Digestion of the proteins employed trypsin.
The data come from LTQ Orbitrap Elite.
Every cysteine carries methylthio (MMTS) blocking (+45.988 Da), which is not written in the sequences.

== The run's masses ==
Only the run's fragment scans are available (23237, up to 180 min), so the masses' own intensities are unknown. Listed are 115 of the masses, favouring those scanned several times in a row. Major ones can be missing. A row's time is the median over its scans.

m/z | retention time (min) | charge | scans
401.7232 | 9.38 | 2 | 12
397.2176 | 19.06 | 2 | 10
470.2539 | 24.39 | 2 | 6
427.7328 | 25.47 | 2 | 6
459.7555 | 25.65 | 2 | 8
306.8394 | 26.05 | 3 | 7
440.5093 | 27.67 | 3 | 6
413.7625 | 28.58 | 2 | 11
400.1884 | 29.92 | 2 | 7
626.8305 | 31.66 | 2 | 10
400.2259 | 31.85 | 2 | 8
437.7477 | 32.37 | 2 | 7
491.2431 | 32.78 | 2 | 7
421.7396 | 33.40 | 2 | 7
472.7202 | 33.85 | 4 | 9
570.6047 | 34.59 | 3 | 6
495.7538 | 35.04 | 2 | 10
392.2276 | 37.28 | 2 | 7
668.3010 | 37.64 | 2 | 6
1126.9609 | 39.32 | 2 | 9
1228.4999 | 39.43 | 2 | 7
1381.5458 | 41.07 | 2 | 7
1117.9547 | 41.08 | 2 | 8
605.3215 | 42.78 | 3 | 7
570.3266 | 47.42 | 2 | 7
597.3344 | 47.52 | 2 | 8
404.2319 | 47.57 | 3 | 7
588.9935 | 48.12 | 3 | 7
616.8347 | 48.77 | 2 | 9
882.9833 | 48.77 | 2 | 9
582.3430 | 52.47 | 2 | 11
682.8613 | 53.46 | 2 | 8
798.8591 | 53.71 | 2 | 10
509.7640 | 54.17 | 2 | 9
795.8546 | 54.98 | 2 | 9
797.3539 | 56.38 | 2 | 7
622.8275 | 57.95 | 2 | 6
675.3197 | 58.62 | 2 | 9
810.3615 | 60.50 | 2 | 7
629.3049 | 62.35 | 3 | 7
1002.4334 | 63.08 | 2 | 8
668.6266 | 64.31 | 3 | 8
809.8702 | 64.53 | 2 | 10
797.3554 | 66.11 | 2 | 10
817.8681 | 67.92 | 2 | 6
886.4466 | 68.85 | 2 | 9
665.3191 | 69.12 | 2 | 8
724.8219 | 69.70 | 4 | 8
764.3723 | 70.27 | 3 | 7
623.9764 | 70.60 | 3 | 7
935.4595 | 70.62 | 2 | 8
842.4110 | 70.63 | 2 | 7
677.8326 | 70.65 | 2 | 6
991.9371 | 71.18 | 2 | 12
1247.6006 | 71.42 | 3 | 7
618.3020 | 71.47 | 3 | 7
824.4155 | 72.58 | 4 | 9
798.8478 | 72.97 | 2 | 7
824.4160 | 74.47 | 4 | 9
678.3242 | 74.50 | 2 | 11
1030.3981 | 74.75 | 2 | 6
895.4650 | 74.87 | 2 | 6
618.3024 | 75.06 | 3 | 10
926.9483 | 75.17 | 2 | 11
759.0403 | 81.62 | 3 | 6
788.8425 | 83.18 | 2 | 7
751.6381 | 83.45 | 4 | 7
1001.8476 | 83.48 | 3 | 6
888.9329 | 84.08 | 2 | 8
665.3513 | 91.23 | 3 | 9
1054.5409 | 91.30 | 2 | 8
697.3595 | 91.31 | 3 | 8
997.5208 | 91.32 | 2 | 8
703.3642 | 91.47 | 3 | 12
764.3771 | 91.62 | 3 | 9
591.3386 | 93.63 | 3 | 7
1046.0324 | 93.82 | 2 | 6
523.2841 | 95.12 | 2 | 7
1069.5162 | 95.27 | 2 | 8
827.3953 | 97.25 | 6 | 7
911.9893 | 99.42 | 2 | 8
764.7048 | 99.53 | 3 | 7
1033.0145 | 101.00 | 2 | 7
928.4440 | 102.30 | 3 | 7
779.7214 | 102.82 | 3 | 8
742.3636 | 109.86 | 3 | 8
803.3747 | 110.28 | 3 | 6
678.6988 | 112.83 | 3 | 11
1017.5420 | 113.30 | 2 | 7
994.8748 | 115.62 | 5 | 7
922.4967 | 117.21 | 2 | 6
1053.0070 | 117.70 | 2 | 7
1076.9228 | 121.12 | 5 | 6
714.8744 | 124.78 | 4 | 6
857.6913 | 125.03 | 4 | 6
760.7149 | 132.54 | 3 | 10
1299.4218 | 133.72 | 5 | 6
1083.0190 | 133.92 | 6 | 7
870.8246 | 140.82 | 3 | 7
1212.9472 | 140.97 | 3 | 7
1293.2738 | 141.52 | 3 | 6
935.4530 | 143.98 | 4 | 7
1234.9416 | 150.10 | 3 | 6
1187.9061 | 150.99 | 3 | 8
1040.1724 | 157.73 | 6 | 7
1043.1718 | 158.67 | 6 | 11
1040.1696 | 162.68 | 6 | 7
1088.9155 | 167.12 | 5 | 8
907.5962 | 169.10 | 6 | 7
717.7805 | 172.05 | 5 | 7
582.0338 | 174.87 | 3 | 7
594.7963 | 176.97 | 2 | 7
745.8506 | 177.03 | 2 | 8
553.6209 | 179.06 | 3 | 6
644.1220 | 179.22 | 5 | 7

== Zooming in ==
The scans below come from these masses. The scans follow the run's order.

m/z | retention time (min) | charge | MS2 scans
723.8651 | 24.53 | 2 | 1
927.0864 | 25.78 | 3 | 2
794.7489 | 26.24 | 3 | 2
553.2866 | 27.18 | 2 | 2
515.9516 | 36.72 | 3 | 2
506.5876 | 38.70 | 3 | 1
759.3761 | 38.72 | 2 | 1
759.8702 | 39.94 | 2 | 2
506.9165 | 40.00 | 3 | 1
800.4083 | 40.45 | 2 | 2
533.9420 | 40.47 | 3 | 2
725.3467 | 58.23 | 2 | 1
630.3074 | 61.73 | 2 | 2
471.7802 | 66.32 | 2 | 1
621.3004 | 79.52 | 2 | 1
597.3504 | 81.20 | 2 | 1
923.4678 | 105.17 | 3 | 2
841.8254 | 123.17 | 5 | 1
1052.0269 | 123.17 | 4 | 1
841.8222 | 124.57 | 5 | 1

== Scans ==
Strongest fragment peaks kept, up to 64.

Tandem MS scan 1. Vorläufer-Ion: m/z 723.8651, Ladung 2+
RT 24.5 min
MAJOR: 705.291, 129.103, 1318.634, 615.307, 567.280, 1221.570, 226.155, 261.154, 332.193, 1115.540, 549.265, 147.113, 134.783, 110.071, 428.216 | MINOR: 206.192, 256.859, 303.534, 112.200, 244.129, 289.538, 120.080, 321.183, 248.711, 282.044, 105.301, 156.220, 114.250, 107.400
Fragment ions:
| m/z | ion |
|---|---|
| 147.113 | y(1) +K |
| 261.154 | y(2) +N |
| 332.193 | y(3) +A |
| 615.307 | y(6) +PAD |
| 1221.570 | y(11) |
| 1318.634 | y(12) +P |
| 226.155 | b(2) +KP |
| 428.216 | b(4) +SD |
| 1115.540 | b(10) |
| 129.103 | y(1)-H2O |
| 244.129 | y(2)-NH3 |
| 549.265 | b(10)-H2O²⁺ |
| 120.080 | imm. F |
Proposed peptide: KPSDEFKPADANK
Reliability: 0.99

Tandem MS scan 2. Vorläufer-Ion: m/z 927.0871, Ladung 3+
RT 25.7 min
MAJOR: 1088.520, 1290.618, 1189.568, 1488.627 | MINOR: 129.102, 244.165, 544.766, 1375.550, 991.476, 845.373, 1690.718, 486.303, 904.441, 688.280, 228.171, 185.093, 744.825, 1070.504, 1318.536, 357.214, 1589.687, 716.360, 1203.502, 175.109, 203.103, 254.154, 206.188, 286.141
Fragment ions:
| m/z | ion |
|---|---|
| 244.165 | y(2) +PK |
| 486.303 | y(4) +NK |
| 716.360 | y(6) +DD |
| 904.441 | y(8) +ST |
| 991.476 | y(9) +S |
| 1088.520 | y(10) +P |
| 544.766 | y(10)²⁺ |
| 1189.568 | y(11) +T |
| 1290.618 | y(12) +T |
| 228.171 | b(2) +VK |
| 357.214 | b(3) +E |
| 1203.502 | b(10) |
| 1318.536 | b(11) +D |
| 1375.550 | b(12) +G |
| 688.280 | b(12)²⁺ |
| 1488.627 | b(13) +I |
| 744.825 | b(13)²⁺ |
| 1589.687 | b(14) +T |
| 1690.718 | b(15) +T |
| 129.102 | y(1)-H2O |
| 1070.504 | y(10)-H2O |
| 175.109 | int(TT-CO) |
| 185.093 | int(PS) |
| 203.103 | int(TT) |
| 286.141 | int(DGI) |
Proposed peptide: VKEKEDEDDDDGITTPSSTDDNKPK at M+1
Reliability: 0.98

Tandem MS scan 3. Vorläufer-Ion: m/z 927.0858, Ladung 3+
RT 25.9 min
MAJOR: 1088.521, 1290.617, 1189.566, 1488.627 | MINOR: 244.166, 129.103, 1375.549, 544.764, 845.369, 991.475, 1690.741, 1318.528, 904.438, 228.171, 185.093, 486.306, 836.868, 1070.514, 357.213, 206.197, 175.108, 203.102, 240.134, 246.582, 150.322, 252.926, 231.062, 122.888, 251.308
Fragment ions:
| m/z | ion |
|---|---|
| 244.166 | y(2) +PK |
| 486.306 | y(4) +NK |
| 904.438 | y(8) |
| 991.475 | y(9) +S |
| 1088.521 | y(10) +P |
| 544.764 | y(10)²⁺ |
| 1189.566 | y(11) +T |
| 1290.617 | y(12) +T |
| 228.171 | b(2) +VK |
| 357.213 | b(3) +E |
| 1318.528 | b(11) |
| 1375.549 | b(12) +G |
| 1488.627 | b(13) +I |
| 1690.741 | b(15) +TT |
| 129.103 | y(1)-H2O |
| 1070.514 | y(10)-H2O |
| 836.868 | b(15)-H2O²⁺ |
| 175.108 | int(TT-CO) |
| 185.093 | int(PS) |
| 203.102 | int(TT) |
| 231.062 | int(DD) |
Proposed peptide: VKEKEDEDDDDGITTPSSTDDNKPK at M+1
Reliability: 0.90

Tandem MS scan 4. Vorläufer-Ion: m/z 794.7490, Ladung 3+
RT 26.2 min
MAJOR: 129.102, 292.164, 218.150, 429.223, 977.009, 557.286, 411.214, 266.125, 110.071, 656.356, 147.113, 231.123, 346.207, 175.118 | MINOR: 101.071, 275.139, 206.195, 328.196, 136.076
Fragment ions:
| m/z | ion |
|---|---|
| 147.113 | y(1) +K |
| 218.150 | y(2) +A |
| 346.207 | y(3) +Q |
| 977.009 | y(17)²⁺ |
| 292.164 | b(2) +YK |
| 429.223 | b(3) +H |
| 557.286 | b(4) +Q |
| 656.356 | b(5) +V |
| 129.102 | y(1)-H2O |
| 328.196 | y(3)-H2O |
| 275.139 | b(2)-NH3 |
| 411.214 | b(3)-H2O |
| 266.125 | int(HQ) |
| 101.071 | imm. Q |
| 110.071 | imm. H |
| 136.076 | imm. Y |
Proposed peptide: YKHQVEAEQVSRPQQQVQAK at M+1
Reliability: 0.90

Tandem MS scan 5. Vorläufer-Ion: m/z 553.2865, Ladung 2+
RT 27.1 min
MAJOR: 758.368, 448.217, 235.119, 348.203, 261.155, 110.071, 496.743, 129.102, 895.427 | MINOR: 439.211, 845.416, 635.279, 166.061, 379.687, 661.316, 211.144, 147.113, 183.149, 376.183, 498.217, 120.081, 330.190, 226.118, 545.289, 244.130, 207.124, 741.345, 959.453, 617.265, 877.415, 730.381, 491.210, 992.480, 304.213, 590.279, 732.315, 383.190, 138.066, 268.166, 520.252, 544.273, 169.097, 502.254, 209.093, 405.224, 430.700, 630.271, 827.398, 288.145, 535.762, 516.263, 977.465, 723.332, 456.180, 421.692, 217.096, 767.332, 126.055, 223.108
Fragment ions:
| m/z | ion |
|---|---|
| 147.113 | y(1) +K |
| 261.155 | y(2) +N |
| 376.183 | y(3) +D |
| 491.210 | y(4) +D |
| 590.279 | y(5) +V |
| 661.316 | y(6) +A |
| 758.368 | y(7) +P |
| 379.687 | y(7)²⁺ |
| 895.427 | y(8) +H |
| 448.217 | y(8)²⁺ |
| 992.480 | y(9) +P |
| 496.743 | y(9)²⁺ |
| 211.144 | b(2) +IP |
| 348.203 | b(3) +H |
| 730.381 | b(7) |
| 845.416 | b(8) +D |
| 959.453 | b(9) +N |
| 129.102 | y(1)-H2O |
| 244.130 | y(2)-NH3 |
| 741.345 | y(7)-NH3 |
| 877.415 | y(8)-H2O |
| 439.211 | y(8)-H2O²⁺ |
| 330.190 | b(3)-H2O |
| 827.398 | b(8)-H2O |
| 183.149 | a(2) |
| 169.097 | int(PA) |
| 207.124 | int(PH-CO) |
| 235.119 | int(PH) |
| 268.166 | int(PAV) |
| 383.190 | int(PAVD) |
| 405.224 | int(HPAV) |
| 498.217 | int(PAVDD) |
| 110.071 | imm. H |
Proposed peptide: IPHPAVDDNK
Reliability: 0.99

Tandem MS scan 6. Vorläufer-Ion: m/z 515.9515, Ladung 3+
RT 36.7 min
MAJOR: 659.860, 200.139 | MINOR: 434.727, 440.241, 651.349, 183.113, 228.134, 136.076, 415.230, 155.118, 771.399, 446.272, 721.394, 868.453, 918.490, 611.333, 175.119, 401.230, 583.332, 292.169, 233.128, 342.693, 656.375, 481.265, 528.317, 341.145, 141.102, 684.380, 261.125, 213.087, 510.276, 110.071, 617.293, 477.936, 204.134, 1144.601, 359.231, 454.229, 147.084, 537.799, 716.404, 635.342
Fragment ions:
| m/z | ion |
|---|---|
| 175.119 | y(1) +R |
| 446.272 | y(4) +SIA |
| 583.332 | y(5) +H |
| 292.169 | y(5)²⁺ |
| 684.380 | y(6) +T |
| 342.693 | y(6)²⁺ |
| 918.490 | y(8) +PH |
| 537.799 | y(9)²⁺ +R |
| 611.333 | y(10)²⁺ +F |
| 659.860 | y(11)²⁺ +P |
| 440.241 | y(11)³⁺ |
| 716.404 | y(12)²⁺ +L |
| 477.936 | y(12)³⁺ |
| 228.134 | b(2) +NL |
| 651.349 | y(11)-NH3²⁺ |
| 200.139 | a(2) |
| 510.276 | p-NH3³⁺ |
| 401.230 | int(PFR) |
| 635.342 | int(PFRPH) |
| 110.071 | imm. H |
Proposed peptide: NLPFRPHTHSIAR
Reliability: 0.99

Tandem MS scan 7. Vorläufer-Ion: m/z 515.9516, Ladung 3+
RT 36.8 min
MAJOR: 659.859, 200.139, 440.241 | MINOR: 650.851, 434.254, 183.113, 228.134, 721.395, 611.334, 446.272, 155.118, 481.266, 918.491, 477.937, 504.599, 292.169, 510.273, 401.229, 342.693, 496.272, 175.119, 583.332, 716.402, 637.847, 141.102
Same precursor as scan 6 and at about the same time. Recurring here: that scan's y(5)²⁺, y(6)²⁺, y(8), y(10)²⁺, y(11)²⁺, y(11)³⁺, y(12)²⁺ and y(12)³⁺.
Fragment ions:
| m/z | ion |
|---|---|
| 175.119 | y(1) +R |
| 446.272 | y(4) +SIA |
| 583.332 | y(5) +H |
| 292.169 | y(5)²⁺ |
| 342.693 | y(6)²⁺ +T |
| 918.491 | y(8) +PH |
| 611.334 | y(10)²⁺ +FR |
| 659.859 | y(11)²⁺ +P |
| 440.241 | y(11)³⁺ |
| 716.402 | y(12)²⁺ +L |
| 477.937 | y(12)³⁺ |
| 228.134 | b(2) +NL |
| 650.851 | b(11)²⁺ |
| 200.139 | a(2) |
| 510.273 | p-NH3³⁺ |
| 401.229 | int(PFR) |
Proposed peptide: NLPFRPHTHSIAR
Reliability: 0.99

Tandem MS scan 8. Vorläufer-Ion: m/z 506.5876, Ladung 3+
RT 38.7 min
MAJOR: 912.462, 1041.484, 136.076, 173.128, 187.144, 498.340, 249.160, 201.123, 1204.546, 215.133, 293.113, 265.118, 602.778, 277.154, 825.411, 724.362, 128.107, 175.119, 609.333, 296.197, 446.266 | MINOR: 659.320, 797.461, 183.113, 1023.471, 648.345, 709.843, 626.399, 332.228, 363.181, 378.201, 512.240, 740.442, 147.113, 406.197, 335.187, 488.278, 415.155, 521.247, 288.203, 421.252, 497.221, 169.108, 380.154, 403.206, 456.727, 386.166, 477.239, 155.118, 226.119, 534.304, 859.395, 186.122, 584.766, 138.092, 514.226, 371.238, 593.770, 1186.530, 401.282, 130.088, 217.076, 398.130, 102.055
Fragment ions:
| m/z | ion |
|---|---|
| 147.113 | y(1) +K |
| 332.228 | y(3) +GK |
| 609.333 | y(5) +YN |
| 724.362 | y(6) +D |
| 825.411 | y(7) +T |
| 456.727 | y(8)²⁺ +S |
| 1041.484 | y(9) +E |
| 521.247 | y(9)²⁺ |
| 1204.546 | y(10) +Y |
| 602.778 | y(10)²⁺ |
| 659.320 | y(11)²⁺ +L |
| 709.843 | y(12)²⁺ +T |
| 201.123 | b(2) +VT |
| 1186.530 | b(10) |
| 130.088 | y(1)-NH3 |
| 1023.471 | y(9)-H2O |
| 512.240 | y(9)-H2O²⁺ |
| 593.770 | y(10)-H2O²⁺ |
| 183.113 | b(2)-H2O |
| 296.197 | b(3)-H2O |
| 173.128 | a(2) |
| 186.122 | int(GK) |
| 249.160 | int(LY-CO) |
| 265.118 | int(YE-CO) |
| 277.154 | int(LY) |
| 293.113 | int(YE) |
| 378.201 | int(TLY) |
| 406.197 | int(LYE) |
| 102.055 | imm. E |
| 136.076 | imm. Y |
Proposed peptide: VTLYESTDYNGKK
Reliability: 0.99

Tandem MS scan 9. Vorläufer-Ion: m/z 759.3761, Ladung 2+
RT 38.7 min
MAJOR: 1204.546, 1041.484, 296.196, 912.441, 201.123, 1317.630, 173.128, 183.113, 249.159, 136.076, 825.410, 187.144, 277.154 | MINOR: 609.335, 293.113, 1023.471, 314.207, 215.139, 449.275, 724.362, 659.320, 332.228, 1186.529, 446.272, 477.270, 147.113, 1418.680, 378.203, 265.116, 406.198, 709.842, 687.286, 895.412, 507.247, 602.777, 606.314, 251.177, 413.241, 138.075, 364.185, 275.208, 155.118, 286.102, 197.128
Same neutral mass as scan 8, in a different charge state and at about the same time. Shared peaks include scan 8's y(5), y(6), y(7), y(9), y(10), y(10)²⁺, y(11)²⁺ and y(12)²⁺.
Fragment ions:
| m/z | ion |
|---|---|
| 147.113 | y(1) +K |
| 275.208 | y(2) +K |
| 332.228 | y(3) +G |
| 446.272 | y(4) +N |
| 609.335 | y(5) +Y |
| 724.362 | y(6) +D |
| 825.410 | y(7) +T |
| 912.441 | y(8) +S |
| 1041.484 | y(9) +E |
| 1204.546 | y(10) +Y |
| 602.777 | y(10)²⁺ |
| 1317.630 | y(11) +L |
| 659.320 | y(11)²⁺ |
| 1418.680 | y(12) +T |
| 709.842 | y(12)²⁺ |
| 201.123 | b(2) +VT |
| 314.207 | b(3) +L |
| 477.270 | b(4) +Y |
| 606.314 | b(5) +E |
| 1186.529 | b(10) |
| 895.412 | y(8)-NH3 |
| 1023.471 | y(9)-H2O |
| 183.113 | b(2)-H2O |
| 296.196 | b(3)-H2O |
| 173.128 | a(2) |
| 449.275 | a(4) |
| 187.144 | int(TL-CO) |
| 197.128 | int(TL-H2O) |
| 215.139 | int(TL) |
| 249.159 | int(LY-CO) |
| 265.116 | int(YE-CO) |
| 277.154 | int(LY) |
| 293.113 | int(YE) |
| 378.203 | int(TLY) |
| 406.198 | int(LYE) |
| 507.247 | int(TLYE) |
| 136.076 | imm. Y |
Proposed peptide: VTLYESTDYNGKK
Reliability: 0.99

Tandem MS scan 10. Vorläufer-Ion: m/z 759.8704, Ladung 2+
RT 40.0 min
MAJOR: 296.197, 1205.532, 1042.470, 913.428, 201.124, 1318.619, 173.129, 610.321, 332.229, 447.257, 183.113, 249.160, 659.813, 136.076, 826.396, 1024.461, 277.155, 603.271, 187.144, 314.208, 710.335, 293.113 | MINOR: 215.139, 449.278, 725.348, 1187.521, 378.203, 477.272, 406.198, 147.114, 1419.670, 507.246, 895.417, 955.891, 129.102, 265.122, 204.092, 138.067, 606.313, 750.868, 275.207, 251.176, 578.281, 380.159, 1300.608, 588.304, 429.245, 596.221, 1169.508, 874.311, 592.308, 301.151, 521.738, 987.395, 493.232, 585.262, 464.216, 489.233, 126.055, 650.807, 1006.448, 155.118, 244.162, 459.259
Relative to scan 8, the neutral mass is about 0.99 Da heavier. Recurring here: that scan's b(2), y(1) and y(3). Shifted by that mass: that scan's b(10) to 1187.521, y(5) to 610.321, y(6) to 725.348, y(7) to 826.396, y(9) to 1042.470.
Fragment ions:
| m/z | ion |
|---|---|
| 147.114 | y(1) +K |
| 275.207 | y(2) +K |
| 332.229 | y(3) +G |
| 447.257 | y(4) +N(deam) |
| 610.321 | y(5) +Y |
| 725.348 | y(6) +D |
| 826.396 | y(7) +T |
| 913.428 | y(8) +S |
| 1042.470 | y(9) +E |
| 521.738 | y(9)²⁺ |
| 1205.532 | y(10) +Y |
| 603.271 | y(10)²⁺ |
| 1318.619 | y(11) +L |
| 659.813 | y(11)²⁺ |
| 1419.670 | y(12) +T |
| 710.335 | y(12)²⁺ |
| 201.124 | b(2) +VT |
| 314.208 | b(3) +L |
| 477.272 | b(4) +Y |
| 606.313 | b(5) +E |
| 1187.521 | b(10) |
| 129.102 | y(1)-H2O |
| 429.245 | y(4)-H2O |
| 895.417 | y(8)-H2O |
| 1024.461 | y(9)-H2O |
| 1300.608 | y(11)-H2O |
| 650.807 | y(11)-H2O²⁺ |
| 183.113 | b(2)-H2O |
| 296.197 | b(3)-H2O |
| 459.259 | b(4)-H2O |
| 588.304 | b(5)-H2O |
| 1169.508 | b(10)-H2O |
| 173.129 | a(2) |
| 449.278 | a(4) |
| 750.868 | p-H2O²⁺ |
| 187.144 | int(TL-CO) |
| 215.139 | int(TL) |
| 249.160 | int(LY-CO) |
| 277.155 | int(LY) |
| 293.113 | int(YE) |
| 301.151 | int(N(deam)GK) |
| 378.203 | int(TLY) |
| 406.198 | int(LYE) |
| 464.216 | int(YN(deam)GK) |
| 493.232 | int(LYES) |
| 507.246 | int(TLYE) |
| 136.076 | imm. Y |
Proposed peptide: VTLYESTDYN(deam)GKK
Reliability: 0.99

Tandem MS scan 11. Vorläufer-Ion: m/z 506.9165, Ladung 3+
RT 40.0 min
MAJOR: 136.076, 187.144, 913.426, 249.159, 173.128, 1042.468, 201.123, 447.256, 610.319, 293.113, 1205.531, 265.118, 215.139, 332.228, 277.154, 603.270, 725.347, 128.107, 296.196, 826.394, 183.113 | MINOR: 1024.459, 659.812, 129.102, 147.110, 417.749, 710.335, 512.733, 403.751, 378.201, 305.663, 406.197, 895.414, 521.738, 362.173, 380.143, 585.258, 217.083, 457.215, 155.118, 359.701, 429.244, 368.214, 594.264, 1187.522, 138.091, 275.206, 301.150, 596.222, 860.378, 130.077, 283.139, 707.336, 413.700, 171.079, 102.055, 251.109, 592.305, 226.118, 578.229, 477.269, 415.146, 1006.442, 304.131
The same neutral mass as scan 10, in a different charge state and at about the same time. The peaks in common include scan 10's y(7), y(8), y(9), y(9)²⁺, y(10), y(10)²⁺, y(11)²⁺ and y(12)²⁺.
Fragment ions:
| m/z | ion |
|---|---|
| 275.206 | y(2) +KK |
| 332.228 | y(3) +G |
| 447.256 | y(4) +N(deam) |
| 610.319 | y(5) +Y |
| 305.663 | y(5)²⁺ |
| 725.347 | y(6) +D |
| 826.394 | y(7) +T |
| 413.700 | y(7)²⁺ |
| 913.426 | y(8) +S |
| 457.215 | y(8)²⁺ |
| 1042.468 | y(9) +E |
| 521.738 | y(9)²⁺ |
| 1205.531 | y(10) +Y |
| 603.270 | y(10)²⁺ |
| 659.812 | y(11)²⁺ +L |
| 710.335 | y(12)²⁺ +T |
| 201.123 | b(2) +VT |
| 477.269 | b(4) +LY |
| 129.102 | y(1)-H2O |
| 429.244 | y(4)-H2O |
| 707.336 | y(6)-H2O |
| 895.414 | y(8)-H2O |
| 1024.459 | y(9)-H2O |
| 512.733 | y(9)-H2O²⁺ |
| 594.264 | y(10)-H2O²⁺ |
| 183.113 | b(2)-H2O |
| 296.196 | b(3)-H2O |
| 173.128 | a(2) |
| 187.144 | int(TL-CO) |
| 215.139 | int(TL) |
| 217.083 | int(ES) |
| 249.159 | int(LY-CO) |
| 265.118 | int(YE-CO) |
| 277.154 | int(LY) |
| 293.113 | int(YE) |
| 301.150 | int(N(deam)GK) |
| 378.201 | int(TLY) |
| 380.143 | int(YES) |
| 406.197 | int(LYE) |
| 102.055 | imm. E |
| 136.076 | imm. Y |
Proposed peptide: VTLYESTDYN(deam)GKK
Reliability: 0.99

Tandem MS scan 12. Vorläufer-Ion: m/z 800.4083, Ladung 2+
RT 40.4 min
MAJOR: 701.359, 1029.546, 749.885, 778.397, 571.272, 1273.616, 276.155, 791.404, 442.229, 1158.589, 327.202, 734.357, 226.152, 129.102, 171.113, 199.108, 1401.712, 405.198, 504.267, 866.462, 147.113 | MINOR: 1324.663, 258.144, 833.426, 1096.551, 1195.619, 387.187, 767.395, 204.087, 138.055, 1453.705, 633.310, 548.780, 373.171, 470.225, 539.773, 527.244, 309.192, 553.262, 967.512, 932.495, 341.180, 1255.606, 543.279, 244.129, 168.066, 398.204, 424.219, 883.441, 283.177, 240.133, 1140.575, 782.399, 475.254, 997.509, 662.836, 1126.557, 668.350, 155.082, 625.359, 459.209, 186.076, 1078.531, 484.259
Fragment ions:
| m/z | ion |
|---|---|
| 147.113 | y(1) +K |
| 276.155 | y(2) +E |
| 405.198 | y(3) +E |
| 504.267 | y(4) +V |
| 633.310 | y(5) +E |
| 734.357 | y(6) +T |
| 833.426 | y(7) +V |
| 932.495 | y(8) +V |
| 1029.546 | y(9) +P |
| 1158.589 | y(10) +E |
| 1273.616 | y(11) +D |
| 1401.712 | y(12) +K |
| 701.359 | y(12)²⁺ |
| 749.885 | y(13)²⁺ +P |
| 199.108 | b(2) +TP |
| 327.202 | b(3) +K |
| 442.229 | b(4) +D |
| 571.272 | b(5) +E |
| 767.395 | b(7) +PV |
| 866.462 | b(8) +V |
| 967.512 | b(9) +T |
| 484.259 | b(9)²⁺ |
| 1096.551 | b(10) +E |
| 548.780 | b(10)²⁺ |
| 1195.619 | b(11) +V |
| 1324.663 | b(12) +E |
| 662.836 | b(12)²⁺ |
| 1453.705 | b(13) +E |
| 129.102 | y(1)-H2O |
| 258.144 | y(2)-H2O |
| 387.187 | y(3)-H2O |
| 1140.575 | y(10)-H2O |
| 1255.606 | y(11)-H2O |
| 309.192 | b(3)-H2O |
| 424.219 | b(4)-H2O |
| 553.262 | b(5)-H2O |
| 475.254 | b(9)-H2O²⁺ |
| 539.773 | b(10)-H2O²⁺ |
| 171.113 | a(2) |
| 543.279 | a(5) |
| 791.404 | p-H2O²⁺ |
| 244.129 | int(KD) |
| 341.180 | int(PKD) |
| 373.171 | int(KDE) |
| 459.209 | int(TEVE) |
| 470.225 | int(PKDE) |
| 625.359 | int(PVVTEV) |
Proposed peptide: TPKDEPVVTEVEEK
Reliability: 0.99

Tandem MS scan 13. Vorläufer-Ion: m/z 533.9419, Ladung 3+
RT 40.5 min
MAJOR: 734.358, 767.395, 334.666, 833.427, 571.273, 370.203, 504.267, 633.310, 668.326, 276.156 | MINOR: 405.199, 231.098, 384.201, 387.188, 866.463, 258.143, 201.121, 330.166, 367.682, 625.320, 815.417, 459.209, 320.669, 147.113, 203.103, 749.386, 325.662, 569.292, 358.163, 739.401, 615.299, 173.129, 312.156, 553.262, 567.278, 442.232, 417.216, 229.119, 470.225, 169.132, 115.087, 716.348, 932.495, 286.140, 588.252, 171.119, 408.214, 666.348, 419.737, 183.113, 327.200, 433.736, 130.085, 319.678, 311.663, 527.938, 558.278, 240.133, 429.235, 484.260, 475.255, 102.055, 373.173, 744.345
Same neutral mass as scan 12, in a different charge state and at about the same time. The peaks in common include scan 12's y(1), y(2), y(3), y(4), y(5), y(6), y(7) and y(8).
Fragment ions:
| m/z | ion |
|---|---|
| 147.113 | y(1) +K |
| 276.156 | y(2) +E |
| 405.199 | y(3) +E |
| 203.103 | y(3)²⁺ |
| 504.267 | y(4) +V |
| 633.310 | y(5) +E |
| 734.358 | y(6) +T |
| 367.682 | y(6)²⁺ |
| 833.427 | y(7) +V |
| 417.216 | y(7)²⁺ |
| 932.495 | y(8) +V |
| 327.200 | b(3) +TPK |
| 442.232 | b(4) +D |
| 571.273 | b(5) +E |
| 286.140 | b(5)²⁺ |
| 668.326 | b(6) +P |
| 334.666 | b(6)²⁺ |
| 767.395 | b(7) +V |
| 384.201 | b(7)²⁺ |
| 866.463 | b(8) +V |
| 433.736 | b(8)²⁺ |
| 484.260 | b(9)²⁺ +T |
| 130.085 | y(1)-NH3 |
| 258.143 | y(2)-H2O |
| 387.188 | y(3)-H2O |
| 615.299 | y(5)-H2O |
| 716.348 | y(6)-H2O |
| 815.417 | y(7)-H2O |
| 408.214 | y(7)-H2O²⁺ |
| 553.262 | b(5)-H2O |
| 325.662 | b(6)-H2O²⁺ |
| 749.386 | b(7)-H2O |
| 475.255 | b(9)-H2O²⁺ |
| 739.401 | a(7) |
| 527.938 | p-H2O³⁺ |
| 229.119 | int(EV) |
| 231.098 | int(TE) |
| 312.156 | int(VTE-H2O) |
| 330.166 | int(VTE) |
| 358.163 | int(EVE) |
| 373.173 | int(KDE) |
| 429.235 | int(VVTE) |
| 459.209 | int(TEVE) |
| 470.225 | int(PKDE) |
| 567.278 | int(PKDEP) |
| 666.348 | int(PKDEPV) |
| 102.055 | imm. E |
Proposed peptide: TPKDEPVVTEVEEK
Reliability: 0.99

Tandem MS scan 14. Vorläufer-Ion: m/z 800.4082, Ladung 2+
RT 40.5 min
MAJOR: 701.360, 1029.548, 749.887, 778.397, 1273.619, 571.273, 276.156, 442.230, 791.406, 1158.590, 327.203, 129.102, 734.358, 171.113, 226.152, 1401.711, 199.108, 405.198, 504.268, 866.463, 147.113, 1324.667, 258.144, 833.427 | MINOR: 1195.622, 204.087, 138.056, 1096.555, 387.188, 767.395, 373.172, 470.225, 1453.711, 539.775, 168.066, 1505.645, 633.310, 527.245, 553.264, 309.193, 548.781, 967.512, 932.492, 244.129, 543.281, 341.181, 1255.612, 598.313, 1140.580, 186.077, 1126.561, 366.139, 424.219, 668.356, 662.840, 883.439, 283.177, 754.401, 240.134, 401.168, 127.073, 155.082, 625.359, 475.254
Same precursor as scan 12 and at about the same time. Recurring here: that scan's y(7), y(8), y(9), y(10), y(11), y(12), y(12)²⁺ and y(13)²⁺.
Fragment ions:
| m/z | ion |
|---|---|
| 147.113 | y(1) +K |
| 276.156 | y(2) +E |
| 405.198 | y(3) +E |
| 504.268 | y(4) +V |
| 633.310 | y(5) +E |
| 734.358 | y(6) +T |
| 833.427 | y(7) +V |
| 932.492 | y(8) +V |
| 1029.548 | y(9) +P |
| 1158.590 | y(10) +E |
| 1273.619 | y(11) +D |
| 1401.711 | y(12) +K |
| 701.360 | y(12)²⁺ |
| 749.887 | y(13)²⁺ +P |
| 199.108 | b(2) +TP |
| 327.203 | b(3) +K |
| 442.230 | b(4) +D |
| 571.273 | b(5) +E |
| 767.395 | b(7) +PV |
| 866.463 | b(8) +V |
| 967.512 | b(9) +T |
| 1096.555 | b(10) +E |
| 548.781 | b(10)²⁺ |
| 1195.622 | b(11) +V |
| 598.313 | b(11)²⁺ |
| 1324.667 | b(12) +E |
| 662.840 | b(12)²⁺ |
| 1453.711 | b(13) +E |
| 129.102 | y(1)-H2O |
| 258.144 | y(2)-H2O |
| 387.188 | y(3)-H2O |
| 1140.580 | y(10)-H2O |
| 1255.612 | y(11)-H2O |
| 309.193 | b(3)-H2O |
| 424.219 | b(4)-H2O |
| 553.264 | b(5)-H2O |
| 475.254 | b(9)-H2O²⁺ |
| 539.775 | b(10)-H2O²⁺ |
| 171.113 | a(2) |
| 543.281 | a(5) |
| 791.406 | p-H2O²⁺ |
| 244.129 | int(KD) |
| 341.181 | int(PKD) |
| 373.172 | int(KDE) |
| 470.225 | int(PKDE) |
| 625.359 | int(PVVTEV) |
Proposed peptide: TPKDEPVVTEVEEK
Reliability: 0.99

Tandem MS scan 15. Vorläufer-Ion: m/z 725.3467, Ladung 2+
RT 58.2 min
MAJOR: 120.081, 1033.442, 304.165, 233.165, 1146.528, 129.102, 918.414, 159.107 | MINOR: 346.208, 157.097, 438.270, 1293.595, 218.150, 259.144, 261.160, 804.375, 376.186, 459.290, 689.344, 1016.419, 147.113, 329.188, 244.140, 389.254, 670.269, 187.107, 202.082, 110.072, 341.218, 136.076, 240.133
Fragment ions:
| m/z | ion |
|---|---|
| 147.113 | y(1) +K |
| 218.150 | y(2) +A |
| 346.208 | y(3) +Q |
| 459.290 | y(4) +I |
| 689.344 | y(6) +DD |
| 804.375 | y(7) +D |
| 918.414 | y(8) +N |
| 1033.442 | y(9) +D |
| 1146.528 | y(10) +I |
| 1293.595 | y(11) +F |
| 157.097 | b(2) +GV |
| 304.165 | b(3) +F |
| 1016.419 | y(9)-NH3 |
| 129.102 | a(2) |
| 233.165 | int(FI-CO) |
| 261.160 | int(FI) |
| 376.186 | int(FID) |
| 120.081 | imm. F |
Proposed peptide: GVFIDNDDDIQAK
Reliability: 0.99

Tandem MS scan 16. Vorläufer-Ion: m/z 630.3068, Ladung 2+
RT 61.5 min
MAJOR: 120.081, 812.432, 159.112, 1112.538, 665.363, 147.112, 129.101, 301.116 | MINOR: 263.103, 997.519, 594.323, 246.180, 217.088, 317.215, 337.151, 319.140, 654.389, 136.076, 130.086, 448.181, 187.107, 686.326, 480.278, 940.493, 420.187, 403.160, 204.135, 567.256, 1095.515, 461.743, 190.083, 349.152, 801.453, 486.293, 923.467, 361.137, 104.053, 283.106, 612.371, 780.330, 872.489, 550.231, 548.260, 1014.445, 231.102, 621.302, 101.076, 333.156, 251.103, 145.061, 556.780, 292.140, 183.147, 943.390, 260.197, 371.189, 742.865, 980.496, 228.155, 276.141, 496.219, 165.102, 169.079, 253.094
Fragment ions:
| m/z | ion |
|---|---|
| 147.112 | y(1) +K |
| 246.180 | y(2) +V |
| 317.215 | y(3) +A |
| 480.278 | y(4) +Y |
| 594.323 | y(5) +N |
| 665.363 | y(6) +A |
| 812.432 | y(7) +F |
| 940.493 | y(8) +Q |
| 997.519 | y(9) +G |
| 1112.538 | y(10) +N(deam) |
| 556.780 | y(10)²⁺ |
| 263.103 | b(2) +FN(deam) |
| 448.181 | b(4) +GQ |
| 780.330 | b(7) +FAN |
| 943.390 | b(8) +Y |
| 1014.445 | b(9) +A |
| 129.101 | y(1)-H2O |
| 130.086 | y(1)-NH3 |
| 923.467 | y(8)-NH3 |
| 980.496 | y(9)-NH3 |
| 1095.515 | y(10)-NH3 |
| 548.260 | y(10)-NH3²⁺ |
| 420.187 | a(4) |
| 621.302 | p-H2O²⁺ |
| 301.116 | int(N(deam)GQ) |
| 333.156 | int(GQF) |
| 349.152 | int(ANY) |
| 496.219 | int(FANY) |
| 120.081 | imm. F |
| 136.076 | imm. Y |
Proposed peptide: FN(deam)GQFANYAVK
Reliability: 0.99

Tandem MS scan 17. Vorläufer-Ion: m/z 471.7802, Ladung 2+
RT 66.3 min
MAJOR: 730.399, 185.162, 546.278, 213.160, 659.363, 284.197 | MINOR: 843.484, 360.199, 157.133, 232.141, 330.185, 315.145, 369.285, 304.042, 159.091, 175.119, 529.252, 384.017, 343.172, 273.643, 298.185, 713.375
Fragment ions:
| m/z | ion |
|---|---|
| 175.119 | y(1) +R |
| 232.141 | y(2) +G |
| 360.199 | y(3) +Q |
| 546.278 | y(4) +W |
| 273.643 | y(4)²⁺ |
| 659.363 | y(5) +I |
| 330.185 | y(5)²⁺ |
| 730.399 | y(6) +A |
| 843.484 | y(7) +L |
| 213.160 | b(2) +VL |
| 284.197 | b(3) +A |
| 343.172 | y(3)-NH3 |
| 529.252 | y(4)-NH3 |
| 713.375 | y(6)-NH3 |
| 185.162 | a(2) |
| 315.145 | int(WQ) |
| 159.091 | imm. W |
Proposed peptide: VLAIWQGR
Reliability: 0.99

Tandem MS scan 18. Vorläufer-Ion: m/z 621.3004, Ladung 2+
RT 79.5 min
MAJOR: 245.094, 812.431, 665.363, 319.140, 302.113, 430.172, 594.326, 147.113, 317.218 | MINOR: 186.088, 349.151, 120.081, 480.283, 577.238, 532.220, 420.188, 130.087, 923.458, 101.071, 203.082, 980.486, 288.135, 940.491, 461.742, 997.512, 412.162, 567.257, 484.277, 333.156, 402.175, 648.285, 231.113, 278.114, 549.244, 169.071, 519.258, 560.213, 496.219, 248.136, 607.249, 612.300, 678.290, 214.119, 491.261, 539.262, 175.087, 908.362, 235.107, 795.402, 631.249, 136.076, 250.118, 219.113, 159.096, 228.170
Against scan 16, the neutral mass is about 18.01 Da lighter. The peaks in common include that scan's y(1), y(3), y(4), y(5), y(6), y(7), y(8) and y(9). Shifted by that mass: that scan's b(2) to 245.094, b(4) to 430.172.
Fragment ions:
| m/z | ion |
|---|---|
| 147.113 | y(1) +K |
| 317.218 | y(3) +AV |
| 480.283 | y(4) +Y |
| 594.326 | y(5) +N |
| 665.363 | y(6) +A |
| 812.431 | y(7) +F |
| 940.491 | y(8) +Q |
| 997.512 | y(9) +G |
| 245.094 | b(2) +FN(-nh3) |
| 302.113 | b(3) +G |
| 430.172 | b(4) +Q |
| 577.238 | b(5) +F |
| 648.285 | b(6) +A |
| 130.087 | y(1)-NH3 |
| 228.170 | y(2)-H2O |
| 795.402 | y(7)-NH3 |
| 923.458 | y(8)-NH3 |
| 980.486 | y(9)-NH3 |
| 412.162 | b(4)-H2O |
| 560.213 | b(5)-NH3 |
| 631.249 | b(6)-NH3 |
| 908.362 | b(8)-NH3 |
| 402.175 | a(4) |
| 549.244 | a(5) |
| 612.300 | p-H2O²⁺ |
| 186.088 | int(GQ) |
| 219.113 | int(FA) |
| 235.107 | int(YA) |
| 250.118 | int(NY-CO) |
| 278.114 | int(NY) |
| 333.156 | int(GQF) |
| 349.151 | int(ANY) |
| 420.188 | int(ANYA) |
| 496.219 | int(FANY) |
| 101.071 | imm. Q |
| 120.081 | imm. F |
| 136.076 | imm. Y |
Proposed peptide: FN(-nh3)GQFANYAVK
Reliability: 0.75
Other contenders: something unlisted - 0.25

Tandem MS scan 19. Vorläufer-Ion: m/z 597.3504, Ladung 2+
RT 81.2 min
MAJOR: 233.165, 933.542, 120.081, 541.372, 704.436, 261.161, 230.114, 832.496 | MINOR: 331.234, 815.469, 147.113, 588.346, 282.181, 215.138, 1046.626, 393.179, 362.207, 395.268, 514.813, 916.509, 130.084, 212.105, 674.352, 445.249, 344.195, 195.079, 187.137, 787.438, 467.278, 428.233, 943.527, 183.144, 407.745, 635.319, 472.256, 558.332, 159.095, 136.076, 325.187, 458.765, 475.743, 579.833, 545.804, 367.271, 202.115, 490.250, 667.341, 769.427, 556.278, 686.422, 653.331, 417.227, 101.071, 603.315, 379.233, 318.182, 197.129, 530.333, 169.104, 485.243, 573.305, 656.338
Fragment ions:
| m/z | ion |
|---|---|
| 147.113 | y(1) +K |
| 331.234 | y(3) +AL |
| 541.372 | y(5) +PI |
| 704.436 | y(6) +Y |
| 832.496 | y(7) +Q |
| 933.542 | y(8) +T |
| 467.278 | y(8)²⁺ |
| 1046.626 | y(9) +L |
| 261.161 | b(2) +FL |
| 362.207 | b(3) +T |
| 653.331 | b(5) +QY |
| 130.084 | y(1)-NH3 |
| 815.469 | y(7)-NH3 |
| 458.765 | y(8)-NH3²⁺ |
| 514.813 | y(9)-H2O²⁺ |
| 344.195 | b(3)-H2O |
| 472.256 | b(4)-H2O |
| 635.319 | b(5)-H2O |
| 233.165 | a(2) |
| 588.346 | p-H2O²⁺ |
| 197.129 | int(LT-H2O) |
| 212.105 | int(TQ-H2O) |
| 215.138 | int(LT) |
| 230.114 | int(TQ) |
| 282.181 | int(PIA) |
| 393.179 | int(TQY) |
| 395.268 | int(PIAL) |
| 101.071 | imm. Q |
| 120.081 | imm. F |
| 136.076 | imm. Y |
Proposed peptide: FLTQYPIALK
Reliability: 0.99

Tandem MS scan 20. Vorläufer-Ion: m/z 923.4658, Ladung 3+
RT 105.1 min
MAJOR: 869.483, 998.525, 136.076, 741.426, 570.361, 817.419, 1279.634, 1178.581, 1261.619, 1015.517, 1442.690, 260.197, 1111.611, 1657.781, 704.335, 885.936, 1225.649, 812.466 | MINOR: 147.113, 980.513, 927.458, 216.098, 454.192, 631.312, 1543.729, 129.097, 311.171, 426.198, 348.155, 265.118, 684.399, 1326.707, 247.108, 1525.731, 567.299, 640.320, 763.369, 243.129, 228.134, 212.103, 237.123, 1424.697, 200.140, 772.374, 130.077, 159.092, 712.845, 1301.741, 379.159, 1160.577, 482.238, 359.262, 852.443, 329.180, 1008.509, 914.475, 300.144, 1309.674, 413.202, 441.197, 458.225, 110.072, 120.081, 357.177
Fragment ions:
| m/z | ion |
|---|---|
| 147.113 | y(1) +K |
| 260.197 | y(2) +I |
| 359.262 | y(3) +V |
| 570.361 | y(5) +PN |
| 684.399 | y(6) +N |
| 741.426 | y(7) +G |
| 812.466 | y(8) +A |
| 869.483 | y(9) +G |
| 998.525 | y(10) +E |
| 1111.611 | y(11) +L |
| 1225.649 | y(12) +N |
| 1326.707 | y(13) +T |
| 454.192 | b(5) |
| 704.335 | b(7) +IH |
| 817.419 | b(8) +L |
| 914.475 | b(9) +P |
| 1015.517 | b(10) +T |
| 1178.581 | b(11) +Y |
| 1279.634 | b(12) +T |
| 640.320 | b(12)²⁺ |
| 1442.690 | b(13) +Y |
| 1543.729 | b(14) +T |
| 772.374 | b(14)²⁺ |
| 1657.781 | b(15) +N |
| 885.936 | b(16)²⁺ +L |
| 980.513 | y(10)-H2O |
| 1309.674 | y(13)-NH3 |
| 1160.577 | b(11)-H2O |
| 1261.619 | b(12)-H2O |
| 631.312 | b(12)-H2O²⁺ |
| 1424.697 | b(13)-H2O |
| 712.845 | b(13)-H2O²⁺ |
| 1525.731 | b(14)-H2O |
| 763.369 | b(14)-H2O²⁺ |
| 426.198 | a(5) |
| 200.140 | int(NL-CO) |
| 212.103 | int(NP) |
| 216.098 | int(TN) |
| 228.134 | int(NL) |
| 237.123 | int(TY-CO) |
| 247.108 | int(TY-H2O) |
| 265.118 | int(TY) |
| 311.171 | int(PNV) |
| 329.180 | int(TNL) |
| 357.177 | int(NLE) |
| 379.159 | int(YTN) |
| 458.225 | int(TNLE) |
| 110.072 | imm. H |
| 136.076 | imm. Y |
Proposed peptide: (pyro)-QDGGIIHLPTYTYTNLEGAGNPNVIK
Reliability: 0.99

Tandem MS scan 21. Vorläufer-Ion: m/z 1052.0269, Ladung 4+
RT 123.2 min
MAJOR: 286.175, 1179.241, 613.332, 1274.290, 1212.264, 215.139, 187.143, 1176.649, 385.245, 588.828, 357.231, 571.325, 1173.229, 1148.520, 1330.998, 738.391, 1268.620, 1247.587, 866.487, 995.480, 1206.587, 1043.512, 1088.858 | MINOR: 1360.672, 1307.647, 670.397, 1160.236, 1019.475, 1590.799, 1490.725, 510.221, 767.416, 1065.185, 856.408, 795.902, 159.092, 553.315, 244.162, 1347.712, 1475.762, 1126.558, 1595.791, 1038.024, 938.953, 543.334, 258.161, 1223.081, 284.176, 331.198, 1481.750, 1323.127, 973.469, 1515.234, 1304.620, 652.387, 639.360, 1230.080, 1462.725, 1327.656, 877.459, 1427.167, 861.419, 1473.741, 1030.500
Fragment ions:
| m/z | ion |
|---|---|
| 284.176 | y(2) +HK |
| 639.360 | y(5) +NIQ |
| 767.416 | y(6) +Q |
| 866.487 | y(7) +V |
| 1176.649 | y(10) +PNV |
| 588.828 | y(10)²⁺ |
| 1347.712 | y(12) +GN |
| 1475.762 | y(14) +GA |
| 738.391 | y(14)²⁺ |
| 1590.799 | y(15) +N(deam) |
| 795.902 | y(15)²⁺ |
| 861.419 | y(16)²⁺ +M |
| 1427.167 | y(25)²⁺ |
| 1065.185 | y(29)³⁺ |
| 1088.858 | y(30)³⁺ +A |
| 1126.558 | y(31)³⁺ +L |
| 1160.236 | y(32)³⁺ +T |
| 1179.241 | y(33)³⁺ +G |
| 1212.264 | y(34)³⁺ +V |
| 1274.290 | y(35)³⁺ +W |
| 1330.998 | y(37)³⁺ +AV |
| 215.139 | b(2) +TL |
| 286.175 | b(3) +A |
| 385.245 | b(4) +V |
| 571.325 | b(5) +W |
| 670.397 | b(6) +V |
| 1515.234 | b(29)²⁺ |
| 553.315 | b(5)-H2O |
| 652.387 | b(6)-H2O |
| 187.143 | a(2) |
| 543.334 | a(5) |
| 159.092 | imm. W |
Proposed peptide: TLAVWVGTLAGGILHHTTYTYNNMN(deam)GAGNPNVVQNIQHK
Reliability: 0.98

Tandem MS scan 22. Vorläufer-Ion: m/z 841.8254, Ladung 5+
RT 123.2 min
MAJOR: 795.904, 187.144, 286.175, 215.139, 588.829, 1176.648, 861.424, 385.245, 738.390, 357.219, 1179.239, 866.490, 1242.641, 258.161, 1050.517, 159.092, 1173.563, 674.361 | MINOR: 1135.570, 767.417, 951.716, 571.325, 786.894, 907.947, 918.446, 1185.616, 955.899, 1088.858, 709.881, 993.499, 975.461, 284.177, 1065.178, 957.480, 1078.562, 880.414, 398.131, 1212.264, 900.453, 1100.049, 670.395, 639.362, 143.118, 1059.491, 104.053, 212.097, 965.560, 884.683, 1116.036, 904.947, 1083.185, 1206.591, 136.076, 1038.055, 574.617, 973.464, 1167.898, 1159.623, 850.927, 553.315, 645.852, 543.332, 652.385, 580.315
The same neutral mass as scan 21, in a different charge state and at about the same time. Shared peaks include scan 21's y(10)²⁺, y(14)²⁺, y(15)²⁺, y(16)²⁺, y(29)³⁺, y(30)³⁺, y(33)³⁺ and y(34)³⁺.
Fragment ions:
| m/z | ion |
|---|---|
| 284.177 | y(2) +HK |
| 639.362 | y(5) +NIQ |
| 767.417 | y(6) +Q |
| 866.490 | y(7) +V |
| 965.560 | y(8) +V |
| 1176.648 | y(10) +PN |
| 588.829 | y(10)²⁺ |
| 645.852 | y(11)²⁺ +N |
| 674.361 | y(12)²⁺ +G |
| 709.881 | y(13)²⁺ +A |
| 738.390 | y(14)²⁺ +G |
| 795.904 | y(15)²⁺ +N(deam) |
| 861.424 | y(16)²⁺ +M |
| 574.617 | y(16)³⁺ |
| 918.446 | y(17)²⁺ +N |
| 975.461 | y(18)²⁺ +N |
| 1065.178 | y(29)³⁺ |
| 1088.858 | y(30)³⁺ +A |
| 1179.239 | y(33)³⁺ +GTL |
| 1212.264 | y(34)³⁺ +V |
| 215.139 | b(2) +TL |
| 286.175 | b(3) +A |
| 385.245 | b(4) +V |
| 571.325 | b(5) +W |
| 670.395 | b(6) +V |
| 1185.616 | b(22)²⁺ |
| 1242.641 | b(23)²⁺ +N |
| 1159.623 | y(10)-NH3 |
| 580.315 | y(10)-NH3²⁺ |
| 553.315 | b(5)-H2O |
| 652.385 | b(6)-H2O |
| 1038.055 | b(20)-H2O²⁺ |
| 187.144 | a(2) |
| 543.332 | a(5) |
| 104.053 | imm. M |
| 136.076 | imm. Y |
| 159.092 | imm. W |
Proposed peptide: TLAVWVGTLAGGILHHTTYTYNNMN(deam)GAGNPNVVQNIQHK
Reliability: 0.98

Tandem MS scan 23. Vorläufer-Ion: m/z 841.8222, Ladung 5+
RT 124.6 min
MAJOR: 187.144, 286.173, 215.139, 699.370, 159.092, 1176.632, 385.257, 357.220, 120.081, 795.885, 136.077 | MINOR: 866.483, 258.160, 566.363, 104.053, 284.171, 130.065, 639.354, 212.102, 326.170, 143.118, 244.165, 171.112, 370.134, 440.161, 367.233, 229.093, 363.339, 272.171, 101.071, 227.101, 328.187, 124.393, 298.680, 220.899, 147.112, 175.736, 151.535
Fragment ions:
| m/z | ion |
|---|---|
| 147.112 | y(1) +K |
| 284.171 | y(2) +H |
| 639.354 | y(5) +NIQ |
| 866.483 | y(7) +VQ |
| 1176.632 | y(10) +PNV |
| 215.139 | b(2) +TL |
| 286.173 | b(3) +A |
| 367.233 | b(4)-H2O |
| 187.144 | a(2) |
| 143.118 | int(AV-CO) |
| 171.112 | int(AV) |
| 212.102 | int(NP) |
| 229.093 | int(NN) |
| 101.071 | imm. Q |
| 104.053 | imm. M |
| 136.077 | imm. Y |
| 159.092 | imm. W |
Proposed peptide: TLAVWVGTLAGGILHHTTYTYNNMN(deam)GAGNPNVVQNIQHK
Reliability: 0.35
Other contenders: TLAVWVGTLAGGILHHTTYTYNNMNGAGN(deam)PNVVQNIQHK - 0.05; TLAVWVGTLAGGILHHTTYTYNN(deam)MNGAGNPNVVQNIQHK - 0.05; TLAVWVGTLAGGILHHTTYTYN(deam)NMNGAGNPNVVQNIQHK - 0.05; something unlisted - 0.50

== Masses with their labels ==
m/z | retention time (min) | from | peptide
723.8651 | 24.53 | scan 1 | KPSDEFKPADANK
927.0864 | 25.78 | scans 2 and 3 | VKEKEDEDDDDGITTPSSTDDNKPK at M+1
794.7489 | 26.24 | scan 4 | YKHQVEAEQVSRPQQQVQAK at M+1
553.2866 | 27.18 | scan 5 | IPHPAVDDNK
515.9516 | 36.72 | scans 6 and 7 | NLPFRPHTHSIAR
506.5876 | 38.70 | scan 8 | VTLYESTDYNGKK
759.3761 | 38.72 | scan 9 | VTLYESTDYNGKK
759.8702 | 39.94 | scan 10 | VTLYESTDYN(deam)GKK
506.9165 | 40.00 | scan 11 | VTLYESTDYN(deam)GKK
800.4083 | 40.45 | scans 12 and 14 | TPKDEPVVTEVEEK
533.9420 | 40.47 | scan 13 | TPKDEPVVTEVEEK
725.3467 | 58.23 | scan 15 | GVFIDNDDDIQAK
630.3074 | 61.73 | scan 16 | FN(deam)GQFANYAVK
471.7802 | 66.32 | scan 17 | VLAIWQGR
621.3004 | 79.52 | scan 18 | FN(-nh3)GQFANYAVK (uncertain)
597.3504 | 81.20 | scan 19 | FLTQYPIALK
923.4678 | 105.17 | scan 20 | (pyro)-QDGGIIHLPTYTYTNLEGAGNPNVIK
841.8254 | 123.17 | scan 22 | TLAVWVGTLAGGILHHTTYTYNNMN(deam)GAGNPNVVQNIQHK
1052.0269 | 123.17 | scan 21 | TLAVWVGTLAGGILHHTTYTYNNMN(deam)GAGNPNVVQNIQHK
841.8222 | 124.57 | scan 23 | TLAVWVGTLAGGILHHTTYTYNNMN(deam)GAGNPNVVQNIQHK (only a guess)